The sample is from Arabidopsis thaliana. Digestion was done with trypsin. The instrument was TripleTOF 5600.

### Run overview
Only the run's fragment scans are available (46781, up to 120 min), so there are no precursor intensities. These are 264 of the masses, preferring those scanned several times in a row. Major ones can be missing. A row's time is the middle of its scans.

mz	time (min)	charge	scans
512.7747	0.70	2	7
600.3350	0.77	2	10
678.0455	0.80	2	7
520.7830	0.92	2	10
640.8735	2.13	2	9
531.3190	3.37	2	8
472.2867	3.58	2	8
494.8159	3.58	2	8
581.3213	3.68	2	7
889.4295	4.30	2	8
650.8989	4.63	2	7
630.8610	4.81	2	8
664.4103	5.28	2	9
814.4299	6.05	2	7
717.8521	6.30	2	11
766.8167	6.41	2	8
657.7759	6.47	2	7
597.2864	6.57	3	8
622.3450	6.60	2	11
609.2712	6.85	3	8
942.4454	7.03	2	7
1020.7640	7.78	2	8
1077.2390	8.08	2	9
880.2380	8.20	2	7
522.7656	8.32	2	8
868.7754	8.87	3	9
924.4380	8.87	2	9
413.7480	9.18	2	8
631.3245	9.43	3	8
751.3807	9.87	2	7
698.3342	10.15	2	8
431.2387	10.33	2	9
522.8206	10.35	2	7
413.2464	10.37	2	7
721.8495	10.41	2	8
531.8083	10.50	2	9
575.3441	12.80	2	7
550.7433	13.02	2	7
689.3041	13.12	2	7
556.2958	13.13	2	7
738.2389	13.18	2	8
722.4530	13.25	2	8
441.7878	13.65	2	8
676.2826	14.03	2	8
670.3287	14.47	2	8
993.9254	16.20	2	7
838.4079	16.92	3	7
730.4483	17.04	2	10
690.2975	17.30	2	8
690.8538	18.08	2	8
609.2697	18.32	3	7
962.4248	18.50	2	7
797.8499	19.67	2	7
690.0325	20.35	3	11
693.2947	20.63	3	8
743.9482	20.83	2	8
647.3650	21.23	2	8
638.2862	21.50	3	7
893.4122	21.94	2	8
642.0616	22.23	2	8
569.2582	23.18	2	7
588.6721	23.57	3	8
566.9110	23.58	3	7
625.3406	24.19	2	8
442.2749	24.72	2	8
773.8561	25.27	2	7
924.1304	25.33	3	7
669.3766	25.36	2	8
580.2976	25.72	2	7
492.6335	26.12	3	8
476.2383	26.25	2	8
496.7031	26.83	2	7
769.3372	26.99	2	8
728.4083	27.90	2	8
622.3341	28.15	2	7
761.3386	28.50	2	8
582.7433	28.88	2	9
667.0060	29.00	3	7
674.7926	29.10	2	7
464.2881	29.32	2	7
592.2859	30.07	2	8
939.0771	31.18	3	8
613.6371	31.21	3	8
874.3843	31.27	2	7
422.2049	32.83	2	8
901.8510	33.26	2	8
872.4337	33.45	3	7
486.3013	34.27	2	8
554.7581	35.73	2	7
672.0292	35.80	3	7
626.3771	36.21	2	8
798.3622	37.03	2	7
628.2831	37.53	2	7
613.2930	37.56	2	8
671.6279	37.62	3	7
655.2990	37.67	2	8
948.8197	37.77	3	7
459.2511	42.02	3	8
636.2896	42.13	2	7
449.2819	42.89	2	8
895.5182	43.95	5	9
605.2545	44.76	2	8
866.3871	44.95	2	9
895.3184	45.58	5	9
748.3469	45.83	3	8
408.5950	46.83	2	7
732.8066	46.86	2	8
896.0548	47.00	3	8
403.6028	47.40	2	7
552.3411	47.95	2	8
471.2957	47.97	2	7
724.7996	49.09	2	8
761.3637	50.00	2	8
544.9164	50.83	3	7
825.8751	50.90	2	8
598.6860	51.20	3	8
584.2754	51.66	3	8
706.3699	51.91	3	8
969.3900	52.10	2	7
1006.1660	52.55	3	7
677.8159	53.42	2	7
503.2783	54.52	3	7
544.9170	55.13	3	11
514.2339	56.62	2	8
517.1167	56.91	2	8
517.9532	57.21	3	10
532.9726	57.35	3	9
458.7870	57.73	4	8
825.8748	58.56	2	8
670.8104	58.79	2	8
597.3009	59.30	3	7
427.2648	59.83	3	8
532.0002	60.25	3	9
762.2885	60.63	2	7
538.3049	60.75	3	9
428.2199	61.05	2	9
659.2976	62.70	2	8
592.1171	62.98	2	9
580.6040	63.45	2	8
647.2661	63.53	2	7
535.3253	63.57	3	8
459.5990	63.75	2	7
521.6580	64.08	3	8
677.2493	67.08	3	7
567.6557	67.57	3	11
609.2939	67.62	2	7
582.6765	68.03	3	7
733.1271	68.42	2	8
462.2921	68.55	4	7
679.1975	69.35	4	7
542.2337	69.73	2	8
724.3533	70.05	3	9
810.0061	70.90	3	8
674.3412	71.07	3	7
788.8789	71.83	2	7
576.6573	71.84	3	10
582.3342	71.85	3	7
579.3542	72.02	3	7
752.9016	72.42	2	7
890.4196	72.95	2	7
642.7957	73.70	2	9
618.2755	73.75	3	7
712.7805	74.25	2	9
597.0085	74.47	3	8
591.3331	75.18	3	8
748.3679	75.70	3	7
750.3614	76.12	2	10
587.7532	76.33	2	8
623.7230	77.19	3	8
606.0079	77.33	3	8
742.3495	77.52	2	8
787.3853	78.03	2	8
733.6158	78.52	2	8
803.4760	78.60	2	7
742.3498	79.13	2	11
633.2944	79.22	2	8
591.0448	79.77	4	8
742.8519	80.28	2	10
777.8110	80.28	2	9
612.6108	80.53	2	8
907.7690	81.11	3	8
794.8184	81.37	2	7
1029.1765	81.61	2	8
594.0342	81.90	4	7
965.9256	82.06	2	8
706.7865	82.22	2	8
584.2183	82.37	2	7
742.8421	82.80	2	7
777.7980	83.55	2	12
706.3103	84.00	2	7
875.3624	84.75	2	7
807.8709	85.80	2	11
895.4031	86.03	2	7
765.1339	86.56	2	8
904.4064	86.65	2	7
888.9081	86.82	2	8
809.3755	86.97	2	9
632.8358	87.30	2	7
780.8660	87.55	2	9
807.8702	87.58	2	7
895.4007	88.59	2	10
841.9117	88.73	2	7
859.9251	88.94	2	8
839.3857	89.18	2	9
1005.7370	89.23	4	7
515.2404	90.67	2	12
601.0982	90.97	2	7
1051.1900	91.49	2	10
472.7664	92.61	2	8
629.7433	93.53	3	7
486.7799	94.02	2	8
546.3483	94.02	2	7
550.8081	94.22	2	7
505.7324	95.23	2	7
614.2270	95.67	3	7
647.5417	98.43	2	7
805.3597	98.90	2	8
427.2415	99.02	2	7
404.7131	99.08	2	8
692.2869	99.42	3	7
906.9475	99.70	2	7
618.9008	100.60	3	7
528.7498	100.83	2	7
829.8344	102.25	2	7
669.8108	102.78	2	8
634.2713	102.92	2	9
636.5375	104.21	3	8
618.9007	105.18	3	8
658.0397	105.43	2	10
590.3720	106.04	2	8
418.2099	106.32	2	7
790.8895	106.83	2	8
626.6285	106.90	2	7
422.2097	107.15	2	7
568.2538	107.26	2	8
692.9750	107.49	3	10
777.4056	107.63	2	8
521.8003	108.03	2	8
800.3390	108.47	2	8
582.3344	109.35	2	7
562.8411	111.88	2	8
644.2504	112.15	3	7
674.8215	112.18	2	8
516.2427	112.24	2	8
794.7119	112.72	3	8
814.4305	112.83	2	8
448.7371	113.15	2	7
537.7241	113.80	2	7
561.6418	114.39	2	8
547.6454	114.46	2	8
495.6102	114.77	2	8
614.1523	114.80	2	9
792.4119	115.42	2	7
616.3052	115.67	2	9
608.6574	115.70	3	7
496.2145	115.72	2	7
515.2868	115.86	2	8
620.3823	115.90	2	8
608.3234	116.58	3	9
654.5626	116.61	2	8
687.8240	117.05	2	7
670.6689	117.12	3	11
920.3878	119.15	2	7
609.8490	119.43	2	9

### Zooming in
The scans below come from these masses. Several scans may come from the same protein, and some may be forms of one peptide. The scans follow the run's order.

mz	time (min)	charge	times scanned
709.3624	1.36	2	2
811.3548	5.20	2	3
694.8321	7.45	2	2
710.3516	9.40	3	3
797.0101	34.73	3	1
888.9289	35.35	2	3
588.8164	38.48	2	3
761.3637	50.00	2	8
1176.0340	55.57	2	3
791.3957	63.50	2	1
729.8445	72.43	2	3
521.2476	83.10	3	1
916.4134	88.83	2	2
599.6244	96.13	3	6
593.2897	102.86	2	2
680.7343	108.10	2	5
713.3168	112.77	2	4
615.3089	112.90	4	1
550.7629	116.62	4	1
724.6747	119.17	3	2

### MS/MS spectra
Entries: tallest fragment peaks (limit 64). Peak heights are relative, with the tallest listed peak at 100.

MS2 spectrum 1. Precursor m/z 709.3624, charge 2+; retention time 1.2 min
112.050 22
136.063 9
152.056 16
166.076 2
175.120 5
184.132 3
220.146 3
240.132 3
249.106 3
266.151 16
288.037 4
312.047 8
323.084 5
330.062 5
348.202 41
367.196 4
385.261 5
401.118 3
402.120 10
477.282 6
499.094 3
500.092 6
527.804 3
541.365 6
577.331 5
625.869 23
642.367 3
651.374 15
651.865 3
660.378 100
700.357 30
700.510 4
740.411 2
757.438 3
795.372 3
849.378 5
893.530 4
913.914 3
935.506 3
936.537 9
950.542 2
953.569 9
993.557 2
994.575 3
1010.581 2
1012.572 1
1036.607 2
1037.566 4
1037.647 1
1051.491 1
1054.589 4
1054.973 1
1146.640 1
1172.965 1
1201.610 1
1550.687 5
Interpreted peaks:
ion	m/z
y1+ +R	175.120
y3+ +PI	385.261
y4+ +R	541.365
y6+ +SE	757.438
y8+ +PV	953.569
y8++	477.282
y9+ +T	1054.589
y9++	527.804
y10++ +V	577.331
y11++ +P	625.869
y6-NH3+	740.411
y8-NH3+	936.537
y9-H2O+	1036.607
y9-NH3+	1037.566
b3-H3PO4+	266.151
b4-H3PO4+	367.196
b9-H3PO4+	935.506
prec-H3PO4++	660.378
prec-H2O++	700.357
Peptide call: S[Phospho]PVTPVSERPIR
P(correct): 0.99

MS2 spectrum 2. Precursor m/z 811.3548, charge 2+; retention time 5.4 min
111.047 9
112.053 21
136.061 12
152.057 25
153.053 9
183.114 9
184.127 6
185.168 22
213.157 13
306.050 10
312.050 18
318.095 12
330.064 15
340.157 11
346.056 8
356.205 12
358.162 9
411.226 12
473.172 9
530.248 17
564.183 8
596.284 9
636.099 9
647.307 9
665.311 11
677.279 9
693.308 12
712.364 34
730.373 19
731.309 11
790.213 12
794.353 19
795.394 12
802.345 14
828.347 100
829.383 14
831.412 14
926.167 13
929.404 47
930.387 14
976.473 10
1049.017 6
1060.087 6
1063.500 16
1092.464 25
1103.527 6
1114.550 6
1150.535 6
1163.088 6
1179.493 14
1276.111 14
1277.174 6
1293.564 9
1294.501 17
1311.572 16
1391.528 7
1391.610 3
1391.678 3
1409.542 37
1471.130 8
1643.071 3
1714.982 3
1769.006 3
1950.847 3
Interpreted peaks:
ion	m/z
y7+	731.309
y8+ +P	828.347
y9+ +T	929.404
y10+ +Y	1092.464
y11+ +S	1179.493
y12+ +D	1294.501
y13+ +D	1409.542
b2+ +LV	213.157
b5+ +DDS	530.248
b6+ +Y	693.308
b7+ +T	794.353
b10+ +PTA	1063.500
b11+ +S	1150.535
y8-H3PO4+	730.373
y9-H3PO4+	831.412
y13-H3PO4+	1311.572
y13-H2O+	1391.528
a2+	185.168
a6+	665.311
prec-H2O++	802.345
int(DDS)	318.095
Peptide call: LVDDSYTPTASSS[Phospho]AK
P(correct): 0.45
Other possibilities: LVDDSYTPTASS[Phospho]SAK, probability 0.30; LVDDSYTPTAS[Phospho]SSAK, probability 0.15; LVDDSYTPT[Phospho]ASSSAK, probability 0.05
Localization is not certain.

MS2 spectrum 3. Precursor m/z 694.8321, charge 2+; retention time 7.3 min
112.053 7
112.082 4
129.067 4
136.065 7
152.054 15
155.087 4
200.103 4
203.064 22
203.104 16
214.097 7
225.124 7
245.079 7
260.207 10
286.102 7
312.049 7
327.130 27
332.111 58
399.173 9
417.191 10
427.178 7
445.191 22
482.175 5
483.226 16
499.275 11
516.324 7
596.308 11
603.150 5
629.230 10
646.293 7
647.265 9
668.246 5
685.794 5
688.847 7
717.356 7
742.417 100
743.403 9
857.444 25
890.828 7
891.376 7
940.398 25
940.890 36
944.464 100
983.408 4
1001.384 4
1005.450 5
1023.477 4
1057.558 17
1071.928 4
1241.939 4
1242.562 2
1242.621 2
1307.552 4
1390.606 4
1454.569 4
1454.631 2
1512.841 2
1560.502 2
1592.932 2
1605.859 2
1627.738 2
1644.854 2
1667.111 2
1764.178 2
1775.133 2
Interpreted peaks:
ion	m/z
y4+	516.324
y6+ +PE	742.417
y7+ +D	857.444
y8+ +S	944.464
y9+ +I	1057.558
b2+ +SD	203.064
b3+ +E	332.111
b4+ +I	445.191
b6+ +SD	647.265
b11+	1242.562
b4-H2O+	427.178
b6-H2O+	629.230
b9-H2O+	983.408
int(DE)	245.079
int(PEQQ)	483.226
int(PEQQI)	596.308
Peptide call: SDEISDPEQQIK
P(correct): 0.99

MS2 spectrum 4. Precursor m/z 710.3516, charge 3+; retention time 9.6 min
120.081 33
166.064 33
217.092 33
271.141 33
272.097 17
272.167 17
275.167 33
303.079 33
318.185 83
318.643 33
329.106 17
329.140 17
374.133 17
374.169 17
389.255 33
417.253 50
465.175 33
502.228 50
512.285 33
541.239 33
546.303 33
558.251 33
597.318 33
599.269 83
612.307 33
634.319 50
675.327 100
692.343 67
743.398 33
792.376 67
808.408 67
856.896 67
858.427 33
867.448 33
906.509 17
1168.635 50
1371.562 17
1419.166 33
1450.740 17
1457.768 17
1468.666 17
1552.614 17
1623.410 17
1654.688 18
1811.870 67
Interpreted peaks:
ion	m/z
y2+ +QK	275.167
y14++	792.376
y15++ +E	856.896
y16+ +V	1811.870
b3+ +FGI	318.185
b4+ +V	417.253
b5+ +E	546.303
b13+	1468.666
y11-H3PO4+	1168.635
y14-H3PO4++	743.398
a4+	389.255
imm. F	120.081
Peptide call: FGIVEGLM[Oxidation]TTVHS[Phospho]ITATQK
P(correct): 0.40
Other possibilities: FGIVEGLM[Oxidation]TTVHSIT[Phospho]ATQK, probability 0.20; FGIVEGLM[Oxidation]TTVHSITAT[Phospho]QK, probability 0.20; FGIVEGLM[Oxidation]TT[Phospho]VHSITATQK, probability 0.05
Localization is not certain.

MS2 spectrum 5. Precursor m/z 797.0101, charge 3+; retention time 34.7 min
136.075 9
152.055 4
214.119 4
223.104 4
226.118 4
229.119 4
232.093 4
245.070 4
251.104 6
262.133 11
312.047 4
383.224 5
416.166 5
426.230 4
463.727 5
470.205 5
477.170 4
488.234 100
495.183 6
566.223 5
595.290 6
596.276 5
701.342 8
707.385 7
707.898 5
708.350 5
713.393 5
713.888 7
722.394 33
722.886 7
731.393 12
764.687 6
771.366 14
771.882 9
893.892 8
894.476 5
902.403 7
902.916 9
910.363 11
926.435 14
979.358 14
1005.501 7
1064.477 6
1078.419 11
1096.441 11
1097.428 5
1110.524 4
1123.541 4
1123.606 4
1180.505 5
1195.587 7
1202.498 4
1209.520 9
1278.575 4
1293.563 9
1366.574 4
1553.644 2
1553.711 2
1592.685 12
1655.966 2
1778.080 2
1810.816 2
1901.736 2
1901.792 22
Interpreted peaks:
ion	m/z
y4+	488.234
y6+ +NV	701.342
y8++ +PQ	463.727
y10+ +SS[Phospho]	1180.505
y11+ +I	1293.563
b2+ +YS	251.104
b10+	1096.441
b11+ +I	1209.520
b17+	1901.792
y11-H3PO4+	1195.587
y20-H3PO4++	1064.477
b4-H2O+	477.170
b9-H2O+	979.358
b10-H2O+	1078.419
a2+	223.104
int(NV)	214.119
int(PQ)	226.118
imm. Y	136.075
Peptide call: YSDEADTQSVISS[Phospho]PQNVPEDK
P(correct): 0.75
Other possibilities: YSDEADTQSVIS[Phospho]SPQNVPEDK, probability 0.15
Localization is not certain.

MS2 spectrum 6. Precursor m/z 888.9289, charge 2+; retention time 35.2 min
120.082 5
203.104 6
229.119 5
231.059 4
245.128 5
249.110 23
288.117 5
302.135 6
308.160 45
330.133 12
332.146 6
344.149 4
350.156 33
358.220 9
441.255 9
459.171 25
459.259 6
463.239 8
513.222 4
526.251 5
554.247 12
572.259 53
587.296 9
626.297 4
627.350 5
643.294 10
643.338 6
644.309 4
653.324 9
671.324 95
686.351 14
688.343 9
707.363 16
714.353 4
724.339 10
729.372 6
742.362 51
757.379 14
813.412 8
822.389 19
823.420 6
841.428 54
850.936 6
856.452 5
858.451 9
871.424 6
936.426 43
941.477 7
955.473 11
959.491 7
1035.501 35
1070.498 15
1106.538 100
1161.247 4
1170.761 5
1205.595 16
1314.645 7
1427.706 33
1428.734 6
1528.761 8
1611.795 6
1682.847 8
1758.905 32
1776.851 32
Interpreted peaks:
ion	m/z
y2+ +TE	249.110
y3+ +T	350.156
y4+ +I	463.239
y6+ +PF	707.363
y7+ +D	822.389
y8+ +N	936.426
y9+ +V	1035.501
y10+ +A	1106.538
y11+ +V	1205.595
b2+ +DD	231.059
b3+ +V	330.133
b4+ +E	459.171
b5+ +L	572.259
b6+ +V	671.324
b7+ +A	742.362
b8+ +V	841.428
b9+ +N	955.473
b10+ +D	1070.498
b12+ +PF	1314.645
b13+ +I	1427.706
b14+ +T	1528.761
y3-H2O+	332.146
b5-H2O+	554.247
b6-H2O+	653.324
b7-H2O+	724.339
b8-H2O+	823.420
b15-H2O+	1611.795
a3+	302.135
prec+	1776.851
int(TT)	203.104
int(VE)	229.119
int(PF)	245.128
int(PFIT)	459.259
imm. F	120.082
Peptide call: DDVELVAVNDPFITTE
P(correct): 0.99

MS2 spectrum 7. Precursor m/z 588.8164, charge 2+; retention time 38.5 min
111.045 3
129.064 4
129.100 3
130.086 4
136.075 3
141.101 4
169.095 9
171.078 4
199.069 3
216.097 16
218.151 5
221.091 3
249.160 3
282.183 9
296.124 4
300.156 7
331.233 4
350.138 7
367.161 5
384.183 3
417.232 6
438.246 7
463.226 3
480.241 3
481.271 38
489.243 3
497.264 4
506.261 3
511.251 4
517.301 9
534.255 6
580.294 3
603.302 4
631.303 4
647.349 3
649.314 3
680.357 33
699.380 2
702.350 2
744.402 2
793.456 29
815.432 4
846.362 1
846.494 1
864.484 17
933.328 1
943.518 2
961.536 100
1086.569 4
Interpreted peaks:
ion	m/z
y2+ +AK	218.151
y3+ +L	331.233
y5+ +GE	517.301
y6+ +Y	680.357
y7+ +L	793.456
y8+ +A	864.484
y9+ +P	961.536
y9++	481.271
b2+ +TN	216.097
b4+ +PA	384.183
b5+ +L	497.264
y1-H2O+	129.100
y1-NH3+	130.086
y9-H2O+	943.518
b2-NH3+	199.069
b3-NH3+	296.124
b4-NH3+	367.161
b5-NH3+	480.241
prec-NH3++	580.294
int(PA-CO)	141.101
int(PA)	169.095
int(YG)	221.091
int(PAL)	282.183
int(GEL)	300.156
int(PALYGE)	631.303
imm. Y	136.075
Peptide call: TNPALYGELAK
P(correct): 0.99

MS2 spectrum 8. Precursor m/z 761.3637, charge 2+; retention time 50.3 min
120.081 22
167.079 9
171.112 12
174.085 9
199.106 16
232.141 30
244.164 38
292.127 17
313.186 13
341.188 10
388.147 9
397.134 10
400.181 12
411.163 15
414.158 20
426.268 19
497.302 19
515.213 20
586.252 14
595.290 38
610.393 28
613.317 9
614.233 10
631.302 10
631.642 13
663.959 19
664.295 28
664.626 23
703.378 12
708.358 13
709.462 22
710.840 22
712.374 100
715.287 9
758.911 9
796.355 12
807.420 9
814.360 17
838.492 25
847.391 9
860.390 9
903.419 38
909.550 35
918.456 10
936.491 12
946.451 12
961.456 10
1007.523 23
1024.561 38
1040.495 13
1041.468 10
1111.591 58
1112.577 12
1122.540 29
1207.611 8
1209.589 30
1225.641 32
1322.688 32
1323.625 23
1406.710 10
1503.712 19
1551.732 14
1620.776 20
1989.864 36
Interpreted peaks:
ion	m/z
y2+ +PK	244.164
y3+ +S[Phospho]	411.163
y5+ +AL	595.290
y6+ +I	708.358
y8+ +EV	936.491
y9+ +A	1007.523
y10+ +D	1122.540
y11+ +S	1209.589
y12+ +N	1323.625
y13++ +P	710.840
b2+ +TP	199.106
b4+ +NS	400.181
b5+ +D	515.213
b6+ +A	586.252
b7+ +E	715.287
b8+ +V	814.360
y3-H3PO4+	313.186
y4-H3PO4+	426.268
y5-H3PO4+	497.302
y6-H3PO4+	610.393
y7-H3PO4+	709.462
y8-H3PO4+	838.492
y8-H2O+	918.456
y9-H3PO4+	909.550
y10-H3PO4+	1024.561
y11-H3PO4+	1111.591
y12-H3PO4+	1225.641
y12-H3PO4++	613.317
y13-H3PO4+	1322.688
b8-H2O+	796.355
a2+	171.112
prec-H3PO4++	712.374
int(NSDA)	388.147
Peptide call: TPNSDAEVIALS[Phospho]PK
P(correct): 0.99

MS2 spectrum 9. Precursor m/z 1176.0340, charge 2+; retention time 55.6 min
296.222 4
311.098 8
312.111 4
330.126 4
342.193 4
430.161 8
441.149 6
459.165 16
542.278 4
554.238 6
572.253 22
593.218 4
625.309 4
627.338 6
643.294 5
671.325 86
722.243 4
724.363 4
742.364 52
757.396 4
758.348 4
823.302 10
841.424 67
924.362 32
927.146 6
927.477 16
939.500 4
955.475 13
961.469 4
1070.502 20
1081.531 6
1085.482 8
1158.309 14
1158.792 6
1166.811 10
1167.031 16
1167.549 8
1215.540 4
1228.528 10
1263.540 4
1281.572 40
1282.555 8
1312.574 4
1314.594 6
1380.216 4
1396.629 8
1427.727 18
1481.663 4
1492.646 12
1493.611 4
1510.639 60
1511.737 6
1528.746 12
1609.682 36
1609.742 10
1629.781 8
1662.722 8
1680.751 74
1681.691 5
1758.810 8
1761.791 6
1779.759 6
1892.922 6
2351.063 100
Relative to scan 6, the neutral mass is about 574.21 Da heavier. Shared peaks include scan 6's b5+, b6+, b7+, b8+, b9+, b10+, b13+ and b14+. Shifted by that mass: that scan's y2+ to 823.302 (y6+ here), y3+ to 924.362 (y7+ here), y6+ to 1281.572 (y10+ here), y8+ to 1510.639 (y12+ here), y9+ to 1609.682 (y13+ here).
Interpreted peaks:
ion	m/z
y3+ +M[Oxidation]TY	430.161
y4+ +Y	593.218
y6+ +TE	823.302
y7+ +T	924.362
y10+ +PFI	1281.572
y12+ +ND	1510.639
y13+ +V	1609.682
y14+ +A	1680.751
y16+ +LV	1892.922
b3+ +DDV	330.126
b4+ +E	459.165
b5+ +L	572.253
b6+ +V	671.325
b7+ +A	742.364
b8+ +V	841.424
b9+ +N	955.475
b10+ +D	1070.502
b11+ +P	1167.549
b13+ +FI	1427.727
b14+ +T	1528.746
b15+ +T	1629.781
b16+ +E	1758.810
y10-H2O+	1263.540
y12-H2O+	1492.646
y12-NH3+	1493.611
y14-H2O+	1662.722
y15-H2O+	1761.791
b5-H2O+	554.238
b7-H2O+	724.363
b14-NH3+	1511.737
a9+	927.477
prec-H2O++	1167.031
prec+	2351.063
Peptide call: DDVELVAVNDPFITTEYM[Oxidation]TY
P(correct): 0.99

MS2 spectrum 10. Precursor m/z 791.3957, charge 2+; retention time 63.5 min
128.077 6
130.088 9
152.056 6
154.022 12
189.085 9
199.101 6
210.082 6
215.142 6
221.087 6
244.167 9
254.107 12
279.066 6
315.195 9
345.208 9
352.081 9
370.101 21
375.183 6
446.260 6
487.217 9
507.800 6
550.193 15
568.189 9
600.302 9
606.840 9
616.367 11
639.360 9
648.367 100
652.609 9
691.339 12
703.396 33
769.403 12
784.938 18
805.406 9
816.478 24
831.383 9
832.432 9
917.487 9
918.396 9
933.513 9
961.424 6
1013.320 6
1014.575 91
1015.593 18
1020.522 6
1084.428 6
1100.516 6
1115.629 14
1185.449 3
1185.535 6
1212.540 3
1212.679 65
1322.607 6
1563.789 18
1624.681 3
Interpreted peaks:
ion	m/z
y2+ +PK	244.167
y3+ +T	345.208
y4+ +T	446.260
y6+ +GL	616.367
y7+ +S	703.396
y8+ +L	816.478
y10+ +PT	1014.575
y10++	507.800
y11+ +T	1115.629
y12+ +P	1212.679
y12++	606.840
b2+ +ST	189.085
b3+ +T[Phospho]	370.101
y1-NH3+	130.088
y13-H3PO4++	648.367
b5-H2O+	550.193
Peptide call: STT[Phospho]PTPTLSGLTTPK
P(correct): 0.85
Other possibilities: S[Phospho]TTPTPTLSGLTTPK, probability 0.10
Localization is not certain.

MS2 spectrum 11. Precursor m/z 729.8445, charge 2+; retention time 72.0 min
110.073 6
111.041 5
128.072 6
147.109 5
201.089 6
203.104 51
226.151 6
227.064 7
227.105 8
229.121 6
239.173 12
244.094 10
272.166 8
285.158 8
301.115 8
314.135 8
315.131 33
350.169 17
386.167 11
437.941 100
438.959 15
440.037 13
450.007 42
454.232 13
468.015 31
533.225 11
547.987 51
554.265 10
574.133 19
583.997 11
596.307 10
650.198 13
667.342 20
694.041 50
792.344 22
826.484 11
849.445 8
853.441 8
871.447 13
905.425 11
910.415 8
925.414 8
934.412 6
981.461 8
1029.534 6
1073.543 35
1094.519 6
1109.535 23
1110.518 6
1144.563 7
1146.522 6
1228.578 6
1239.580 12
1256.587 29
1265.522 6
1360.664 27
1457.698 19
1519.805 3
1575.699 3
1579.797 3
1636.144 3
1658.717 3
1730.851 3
Interpreted peaks:
ion	m/z
y2+ +PS	203.104
y3+ +F	350.169
y8+	792.344
y9+ +I	905.425
y11+ +PA	1073.543
y12+ +A	1144.563
b2+ +NE	244.094
b3+ +A	315.131
b4+ +A	386.167
b6+ +PA	554.265
b7+ +I	667.342
b10+ +GDA	910.415
b11+ +A	981.461
b12+ +Q	1109.535
b13+ +F	1256.587
b2-NH3+	227.064
b13-NH3+	1239.580
int(PAIGD)	454.232
Peptide call: NEAAPAIGDAAQFPS
P(correct): 0.99

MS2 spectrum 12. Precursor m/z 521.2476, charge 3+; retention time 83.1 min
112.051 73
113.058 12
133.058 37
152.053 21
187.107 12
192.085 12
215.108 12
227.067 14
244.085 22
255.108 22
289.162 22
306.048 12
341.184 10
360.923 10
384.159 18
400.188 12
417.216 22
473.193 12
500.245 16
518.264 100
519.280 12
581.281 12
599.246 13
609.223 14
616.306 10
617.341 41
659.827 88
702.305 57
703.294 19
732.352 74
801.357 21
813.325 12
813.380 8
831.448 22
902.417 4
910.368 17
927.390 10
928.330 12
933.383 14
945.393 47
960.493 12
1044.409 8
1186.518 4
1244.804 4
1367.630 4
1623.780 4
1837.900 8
Interpreted peaks:
ion	m/z
y2+ +NR	289.162
y3+ +Q	417.216
y4+ +T	518.264
y5+ +V	617.341
y6+ +D	732.352
y7+ +V	831.448
y8+ +E	960.493
y10++ +DR	616.306
y11++ +S	659.827
b8+	945.393
b8++	473.193
y3-NH3+	400.188
b2-NH3+	227.067
b7-NH3+	813.325
b8-H2O+	927.390
int(DREV)	500.245
Peptide call: DQSDREVDVTQNR
P(correct): 0.99

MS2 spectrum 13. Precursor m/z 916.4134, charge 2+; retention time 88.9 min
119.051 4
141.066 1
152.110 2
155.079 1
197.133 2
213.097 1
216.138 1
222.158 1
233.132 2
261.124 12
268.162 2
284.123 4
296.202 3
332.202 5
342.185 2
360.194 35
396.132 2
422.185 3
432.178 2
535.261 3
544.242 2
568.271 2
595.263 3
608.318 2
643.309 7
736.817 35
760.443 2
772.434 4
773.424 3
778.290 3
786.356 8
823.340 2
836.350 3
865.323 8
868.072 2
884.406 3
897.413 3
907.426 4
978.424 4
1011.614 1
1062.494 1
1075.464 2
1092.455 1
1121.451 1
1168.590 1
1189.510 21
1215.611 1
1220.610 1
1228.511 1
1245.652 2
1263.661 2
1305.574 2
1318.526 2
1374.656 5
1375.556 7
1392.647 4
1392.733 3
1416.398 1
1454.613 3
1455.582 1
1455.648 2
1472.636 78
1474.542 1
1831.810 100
Interpreted peaks:
ion	m/z
y3+ +C[Carbamidomethyl]SR	422.185
y4+ +I	535.261
y5+ +Y[Phospho]	778.290
y6+ +S	865.323
y7+ +I	978.424
y8+ +N	1092.455
y9+ +P	1189.510
y9++	595.263
y10+ +E	1318.526
y11+ +G	1375.556
y12+ +P	1472.636
y12++	736.817
y13++ +V	786.356
b2+ +M[Oxidation]L	261.124
b3+ +V	360.194
b6+ +PGE	643.309
y12-H2O+	1454.613
y12-NH3+	1455.582
b3-H2O+	342.185
b12-H2O+	1392.647
a2+	233.132
a3+	332.202
prec-CH4SO++	884.406
prec+	1831.810
int(PGE)	284.123
Peptide call: M[Oxidation]LVPGEPNISY[Phospho]IC[Carbamidomethyl]SR
P(correct): 0.98

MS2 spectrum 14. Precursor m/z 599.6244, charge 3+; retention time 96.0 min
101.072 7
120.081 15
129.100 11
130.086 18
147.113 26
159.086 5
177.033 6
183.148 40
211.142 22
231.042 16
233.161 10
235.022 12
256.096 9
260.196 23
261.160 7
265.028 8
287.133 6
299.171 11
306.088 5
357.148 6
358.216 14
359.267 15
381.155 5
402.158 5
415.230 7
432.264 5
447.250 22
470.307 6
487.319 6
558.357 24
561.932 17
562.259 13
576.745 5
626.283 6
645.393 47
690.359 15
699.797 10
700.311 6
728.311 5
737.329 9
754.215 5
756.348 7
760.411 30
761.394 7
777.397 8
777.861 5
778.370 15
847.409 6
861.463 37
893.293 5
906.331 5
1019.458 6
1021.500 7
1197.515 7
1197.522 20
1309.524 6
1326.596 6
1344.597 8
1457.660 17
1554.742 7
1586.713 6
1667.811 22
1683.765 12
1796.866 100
Interpreted peaks:
ion	m/z
y1+ +K	147.113
y2+ +L	260.196
y3+ +V	359.267
y4+ +Q	487.319
y5+ +A	558.357
y6+ +S	645.393
y7+ +D	760.411
y8+ +T	861.463
y11++ +FGC[Glutathione]	737.329
y12+ +L	1586.713
y13+ +P	1683.765
b2+ +LP	211.142
y1-H2O+	129.100
y1-NH3+	130.086
y9-H2O++	626.283
y10-NH3+	1309.524
y11-H2O++	728.311
a2+	183.148
int(LF)	261.160
int(SAQ)	287.133
int(AQV)	299.171
int(DSAQ)	402.158
int(PLFG)	415.230
imm. Q	101.072
imm. F	120.081
Peptide call: LPLFGC[Glutathione]TDSAQVLK
P(correct): 0.80
Other possibilities: something else, probability 0.20

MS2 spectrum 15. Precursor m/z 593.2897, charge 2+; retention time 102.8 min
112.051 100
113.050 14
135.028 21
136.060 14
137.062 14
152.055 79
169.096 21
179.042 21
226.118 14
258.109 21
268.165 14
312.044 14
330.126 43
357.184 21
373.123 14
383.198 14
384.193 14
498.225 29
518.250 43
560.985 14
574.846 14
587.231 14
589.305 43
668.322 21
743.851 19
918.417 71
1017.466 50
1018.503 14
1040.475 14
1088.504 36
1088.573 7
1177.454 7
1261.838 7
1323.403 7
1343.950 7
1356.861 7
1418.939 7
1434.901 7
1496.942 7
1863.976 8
Interpreted peaks:
ion	m/z
y5+	518.250
y6+ +A	589.305
y9+ +DDV	918.417
y10+ +V	1017.466
y11+ +A	1088.504
b2+ +PA	169.096
b3+ +V	268.165
b4+ +D	383.198
b5+ +D	498.225
b7+ +VA	668.322
int(AAD)	258.109
int(VDD)	330.126
Peptide call: PAVDDVAADANK
P(correct): 0.99

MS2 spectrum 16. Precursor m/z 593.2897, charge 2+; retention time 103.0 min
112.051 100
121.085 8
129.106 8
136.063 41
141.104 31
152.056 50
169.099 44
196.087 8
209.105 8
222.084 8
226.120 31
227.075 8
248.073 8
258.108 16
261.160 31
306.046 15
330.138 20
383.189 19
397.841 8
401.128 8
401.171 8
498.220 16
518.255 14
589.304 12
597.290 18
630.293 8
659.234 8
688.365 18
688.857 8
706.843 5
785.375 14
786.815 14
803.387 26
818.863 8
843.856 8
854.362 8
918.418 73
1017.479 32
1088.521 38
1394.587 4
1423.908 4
Same precursor as scan 15 and at about the same time. Shared peaks include scan 15's b2+, b4+, b5+, y5+, y6+, y9+, y10+ and y11+.
Interpreted peaks:
ion	m/z
y2+ +NK	261.160
y5+ +ADA	518.255
y6+ +A	589.304
y7+ +V	688.365
y8+ +D	803.387
y9+ +D	918.418
y10+ +V	1017.479
y11+ +A	1088.521
b2+ +PA	169.099
b4+ +VD	383.189
b5+ +D	498.220
b6+ +V	597.290
y8-H2O+	785.375
a2+	141.104
int(AAD)	258.108
int(AVDD)	401.171
Peptide call: PAVDDVAADANK
P(correct): 0.99

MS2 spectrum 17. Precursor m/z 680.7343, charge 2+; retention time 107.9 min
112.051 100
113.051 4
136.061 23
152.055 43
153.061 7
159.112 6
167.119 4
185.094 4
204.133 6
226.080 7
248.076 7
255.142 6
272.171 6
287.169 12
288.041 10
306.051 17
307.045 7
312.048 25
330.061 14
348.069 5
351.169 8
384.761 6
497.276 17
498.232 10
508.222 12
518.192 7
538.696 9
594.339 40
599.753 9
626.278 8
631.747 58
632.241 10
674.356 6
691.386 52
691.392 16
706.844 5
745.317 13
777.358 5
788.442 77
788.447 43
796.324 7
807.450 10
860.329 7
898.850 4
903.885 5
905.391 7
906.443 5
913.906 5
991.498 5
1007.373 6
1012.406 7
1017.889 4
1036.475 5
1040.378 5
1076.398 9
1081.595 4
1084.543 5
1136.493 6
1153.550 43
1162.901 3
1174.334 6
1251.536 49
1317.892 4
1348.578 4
Interpreted peaks:
ion	m/z
y2+ +GK	204.133
y3+ +M[Oxidation]	351.169
y4+ +F	498.232
y7+ +DSC[Carbamidomethyl]	860.329
y8+ +M[Oxidation]	1007.373
y3-CH4SO+	287.169
y7-CH4SO+	796.324
y9-H3PO4+	1076.398
y9-H3PO4++	538.696
b5-H3PO4+	518.192
a2+	159.112
prec-H3PO4++	631.747
Peptide call: SVS[Phospho]M[Oxidation]DSC[Carbamidomethyl]FM[Oxidation]GK
P(correct): 0.55
Other possibilities: S[Phospho]VSM[Oxidation]DSC[Carbamidomethyl]FM[Oxidation]GK, probability 0.35
Localization is not certain.

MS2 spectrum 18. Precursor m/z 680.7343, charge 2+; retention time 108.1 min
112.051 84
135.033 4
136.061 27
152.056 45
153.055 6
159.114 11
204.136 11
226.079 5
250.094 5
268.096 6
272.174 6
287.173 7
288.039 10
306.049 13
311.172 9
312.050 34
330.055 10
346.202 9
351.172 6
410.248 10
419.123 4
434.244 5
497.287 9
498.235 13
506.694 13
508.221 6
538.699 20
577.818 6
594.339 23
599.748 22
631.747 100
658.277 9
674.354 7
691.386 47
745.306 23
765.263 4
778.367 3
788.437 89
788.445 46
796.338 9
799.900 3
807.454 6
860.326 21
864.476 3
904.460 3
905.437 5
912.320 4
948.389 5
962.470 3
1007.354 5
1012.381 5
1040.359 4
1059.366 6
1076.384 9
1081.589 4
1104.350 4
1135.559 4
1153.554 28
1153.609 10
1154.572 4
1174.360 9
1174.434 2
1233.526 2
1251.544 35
Interpreted peaks:
ion	m/z
y2+ +GK	204.136
y3+ +M[Oxidation]	351.172
y4+ +F	498.235
y5+ +C[Carbamidomethyl]	658.277
y6+ +S	745.306
y7+ +D	860.326
y8+ +M[Oxidation]	1007.354
y9+ +S[Phospho]	1174.360
y3-CH4SO+	287.173
y4-CH4SO+	434.244
y9-H3PO4+	1076.384
y9-H3PO4++	538.699
b7-H3PO4+	765.263
b8-H3PO4+	912.320
b9-H3PO4+	1059.366
a2+	159.114
prec-H3PO4++	631.747
Peptide call: SVS[Phospho]M[Oxidation]DSC[Carbamidomethyl]FM[Oxidation]GK
P(correct): 0.98

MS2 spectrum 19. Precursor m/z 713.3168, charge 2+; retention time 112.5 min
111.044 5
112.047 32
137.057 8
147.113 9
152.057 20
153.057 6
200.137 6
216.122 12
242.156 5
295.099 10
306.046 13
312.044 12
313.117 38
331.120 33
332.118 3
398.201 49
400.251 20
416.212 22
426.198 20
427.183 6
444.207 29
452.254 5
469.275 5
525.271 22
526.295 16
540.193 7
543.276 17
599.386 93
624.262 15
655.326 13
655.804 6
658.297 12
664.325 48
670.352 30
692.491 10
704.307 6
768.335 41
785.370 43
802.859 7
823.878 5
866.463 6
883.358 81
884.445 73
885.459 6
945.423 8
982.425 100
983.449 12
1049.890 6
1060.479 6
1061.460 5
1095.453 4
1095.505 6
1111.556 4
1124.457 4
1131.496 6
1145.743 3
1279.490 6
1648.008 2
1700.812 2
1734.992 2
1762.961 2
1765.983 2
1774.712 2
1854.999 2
Interpreted peaks:
ion	m/z
y1+ +K	147.113
y4+ +PGV	400.251
y8+	768.335
y9+ +D	883.358
y10+ +V	982.425
y11+ +I	1095.505
b3+ +ESN	331.120
b4+ +I	444.207
b5+ +V	543.276
b6+ +D	658.297
y5-H3PO4+	469.275
y6-H3PO4+	526.295
y8-H3PO4+	670.352
y9-H3PO4+	785.370
y10-H3PO4+	884.445
y12-H3PO4+	1111.556
b3-H2O+	313.117
b4-H2O+	426.198
b4-NH3+	427.183
b5-H2O+	525.271
a4+	416.212
prec-H3PO4++	664.325
prec-H2O++	704.307
Peptide call: ESNIVDGSGS[Phospho]PGVK
P(correct): 0.99

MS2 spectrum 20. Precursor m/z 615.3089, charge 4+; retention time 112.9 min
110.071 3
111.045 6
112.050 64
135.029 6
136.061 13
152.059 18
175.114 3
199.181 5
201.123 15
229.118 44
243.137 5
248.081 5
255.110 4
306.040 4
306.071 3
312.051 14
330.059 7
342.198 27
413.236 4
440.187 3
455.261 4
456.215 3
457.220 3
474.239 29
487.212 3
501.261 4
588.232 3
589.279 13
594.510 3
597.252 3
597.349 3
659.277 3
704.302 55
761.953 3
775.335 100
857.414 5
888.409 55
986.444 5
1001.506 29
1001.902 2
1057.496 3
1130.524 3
Interpreted peaks: no assignments
Peptide call: no confident match

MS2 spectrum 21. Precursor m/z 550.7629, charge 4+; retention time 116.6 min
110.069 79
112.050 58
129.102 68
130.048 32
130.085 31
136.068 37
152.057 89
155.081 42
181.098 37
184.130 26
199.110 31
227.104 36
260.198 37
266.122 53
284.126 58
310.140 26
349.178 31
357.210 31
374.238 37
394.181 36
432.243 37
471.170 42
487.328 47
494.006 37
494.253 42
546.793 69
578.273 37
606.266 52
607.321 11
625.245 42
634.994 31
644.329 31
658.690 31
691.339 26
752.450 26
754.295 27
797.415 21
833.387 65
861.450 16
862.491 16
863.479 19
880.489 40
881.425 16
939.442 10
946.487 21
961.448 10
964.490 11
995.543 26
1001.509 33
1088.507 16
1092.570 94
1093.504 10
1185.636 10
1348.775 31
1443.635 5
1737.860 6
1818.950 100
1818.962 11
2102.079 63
Interpreted peaks:
ion	m/z
y2+ +LK	260.198
y3+ +N	374.238
y4+ +I	487.328
y7+ +GAH	752.450
y8+ +Q	880.489
y9+ +D	995.543
y10+ +P	1092.570
y10++	546.793
y12+ +KK	1348.775
y15++ +EED	861.450
y16+ +P	1818.950
b1+ +[Acetyl]-S	130.048
y1-H2O+	129.102
y1-NH3+	130.085
y3-NH3+	357.210
y8-NH3+	863.479
y8-NH3++	432.243
b3-H3PO4+	284.126
b7-H3PO4+	754.295
int(QGAH)	394.181
int(PDQGAH)	606.266
imm. H	110.069
Peptide call: [Acetyl]-SAT[Phospho]PEEDKKPDQGAHINLK
P(correct): 0.80
Other possibilities: [Acetyl]-S[Phospho]ATPEEDKKPDQGAHINLK, probability 0.20
Localization is not certain.

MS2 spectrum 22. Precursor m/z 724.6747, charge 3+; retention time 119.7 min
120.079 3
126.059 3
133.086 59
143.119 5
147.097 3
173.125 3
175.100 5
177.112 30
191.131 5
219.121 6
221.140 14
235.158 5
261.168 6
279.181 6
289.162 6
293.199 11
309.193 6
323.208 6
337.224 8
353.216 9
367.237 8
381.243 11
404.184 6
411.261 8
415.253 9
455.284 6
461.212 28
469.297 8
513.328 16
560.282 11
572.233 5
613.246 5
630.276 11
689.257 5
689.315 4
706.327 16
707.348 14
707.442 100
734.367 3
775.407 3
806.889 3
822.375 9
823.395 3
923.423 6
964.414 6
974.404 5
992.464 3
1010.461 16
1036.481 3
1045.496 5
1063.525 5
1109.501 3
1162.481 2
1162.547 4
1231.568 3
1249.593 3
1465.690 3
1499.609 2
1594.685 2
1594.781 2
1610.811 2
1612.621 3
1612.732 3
Interpreted peaks:
ion	m/z
y2+ +NR	289.162
y3+ +D	404.184
y4+ +G	461.212
y5+ +V	560.282
y6+ +F	707.348
y7+ +D	822.375
y8+ +T	923.423
y9+ +S	1010.461
y10+ +V	1109.501
y17+++	630.276
b7+	734.367
b9+ +DD	964.414
b11+ +VV	1162.547
b12+ +S	1249.593
b14+ +TD	1465.690
b15+ +F	1612.732
y18-H2O++	992.464
b4-H2O+	323.208
b10-H2O+	1045.496
b12-H2O+	1231.568
a2+	143.119
imm. F	120.079
Peptide call: GILGYTEDDVVSTDFVGDNR
P(correct): 0.99

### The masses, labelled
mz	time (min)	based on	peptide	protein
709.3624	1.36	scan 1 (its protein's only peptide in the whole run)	S[Phospho]PVTPVSERPIR	DEK1 (rests on one peptide)
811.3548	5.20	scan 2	LVDDSYTPTASSS[Phospho]AK (site uncertain)	MAG5
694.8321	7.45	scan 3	SDEISDPEQQIK	hypothetical protein (A0A7G2F438)
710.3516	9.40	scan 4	FGIVEGLM[Oxidation]TTVHS[Phospho]ITATQK (site uncertain)	GAPC2 (or a close relative)
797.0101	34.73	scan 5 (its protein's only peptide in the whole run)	YSDEADTQSVISS[Phospho]PQNVPEDK (site uncertain)	CRWN4 (rests on one peptide)
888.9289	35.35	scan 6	DDVELVAVNDPFITTE	GAPC2 (or a close relative)
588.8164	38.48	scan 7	TNPALYGELAK	BCA2 (or a close relative)
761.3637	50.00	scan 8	TPNSDAEVIALS[Phospho]PK	IDD5
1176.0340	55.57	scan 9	DDVELVAVNDPFITTEYM[Oxidation]TY	GAPC2 (or a close relative)
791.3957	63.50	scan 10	STT[Phospho]PTPTLSGLTTPK (site uncertain)	Regulator of chromosome condensation (RCC1) family with FYVE zinc finger domain-containing protein (F4K148)
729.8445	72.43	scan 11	NEAAPAIGDAAQFPS	RGGA
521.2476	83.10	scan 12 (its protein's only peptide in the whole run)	DQSDREVDVTQNR	PTAC5 (rests on one peptide)
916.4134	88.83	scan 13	M[Oxidation]LVPGEPNISY[Phospho]IC[Carbamidomethyl]SR	ASK8
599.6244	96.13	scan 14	LPLFGC[Glutathione]TDSAQVLK (uncertain)	RBCS-1A (or a close relative), if the peptide is right
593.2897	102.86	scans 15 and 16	PAVDDVAADANK	RGGA
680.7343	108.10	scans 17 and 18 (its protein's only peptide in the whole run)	SVS[Phospho]M[Oxidation]DSC[Carbamidomethyl]FM[Oxidation]GK	BZIP30 (rests on one peptide)
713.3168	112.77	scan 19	ESNIVDGSGS[Phospho]PGVK	MAG5
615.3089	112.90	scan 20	unknown	-
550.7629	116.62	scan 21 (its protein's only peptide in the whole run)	[Acetyl]-SAT[Phospho]PEEDKKPDQGAHINLK (site uncertain)	SUMO2 (rests on one peptide)
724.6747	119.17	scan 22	GILGYTEDDVVSTDFVGDNR	GAPC2 (or a close relative)

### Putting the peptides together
- Scans 2 and 19: 2 peptides of Protein transport protein SEC16A homolog (MAG5, Q9FGK9). These scans cover residues 21-35 and 131-144 of its 1350 residues.
- Scans 4, 6, 9 and 22: 4 peptides of Glyceraldehyde-3-phosphate dehydrogenase GAPC2, cytosolic (GAPC2, Q9FX54). These scans cover residues 28-47, 172-190 and 276-295 of its 338 residues. Each could also come from a close relative.
- Scans 11, 15 and 16: 2 peptides of RGG repeats nuclear RNA binding protein A (RGGA, O23523). These scans cover residues 200-211 and 337-351 of its 355 residues.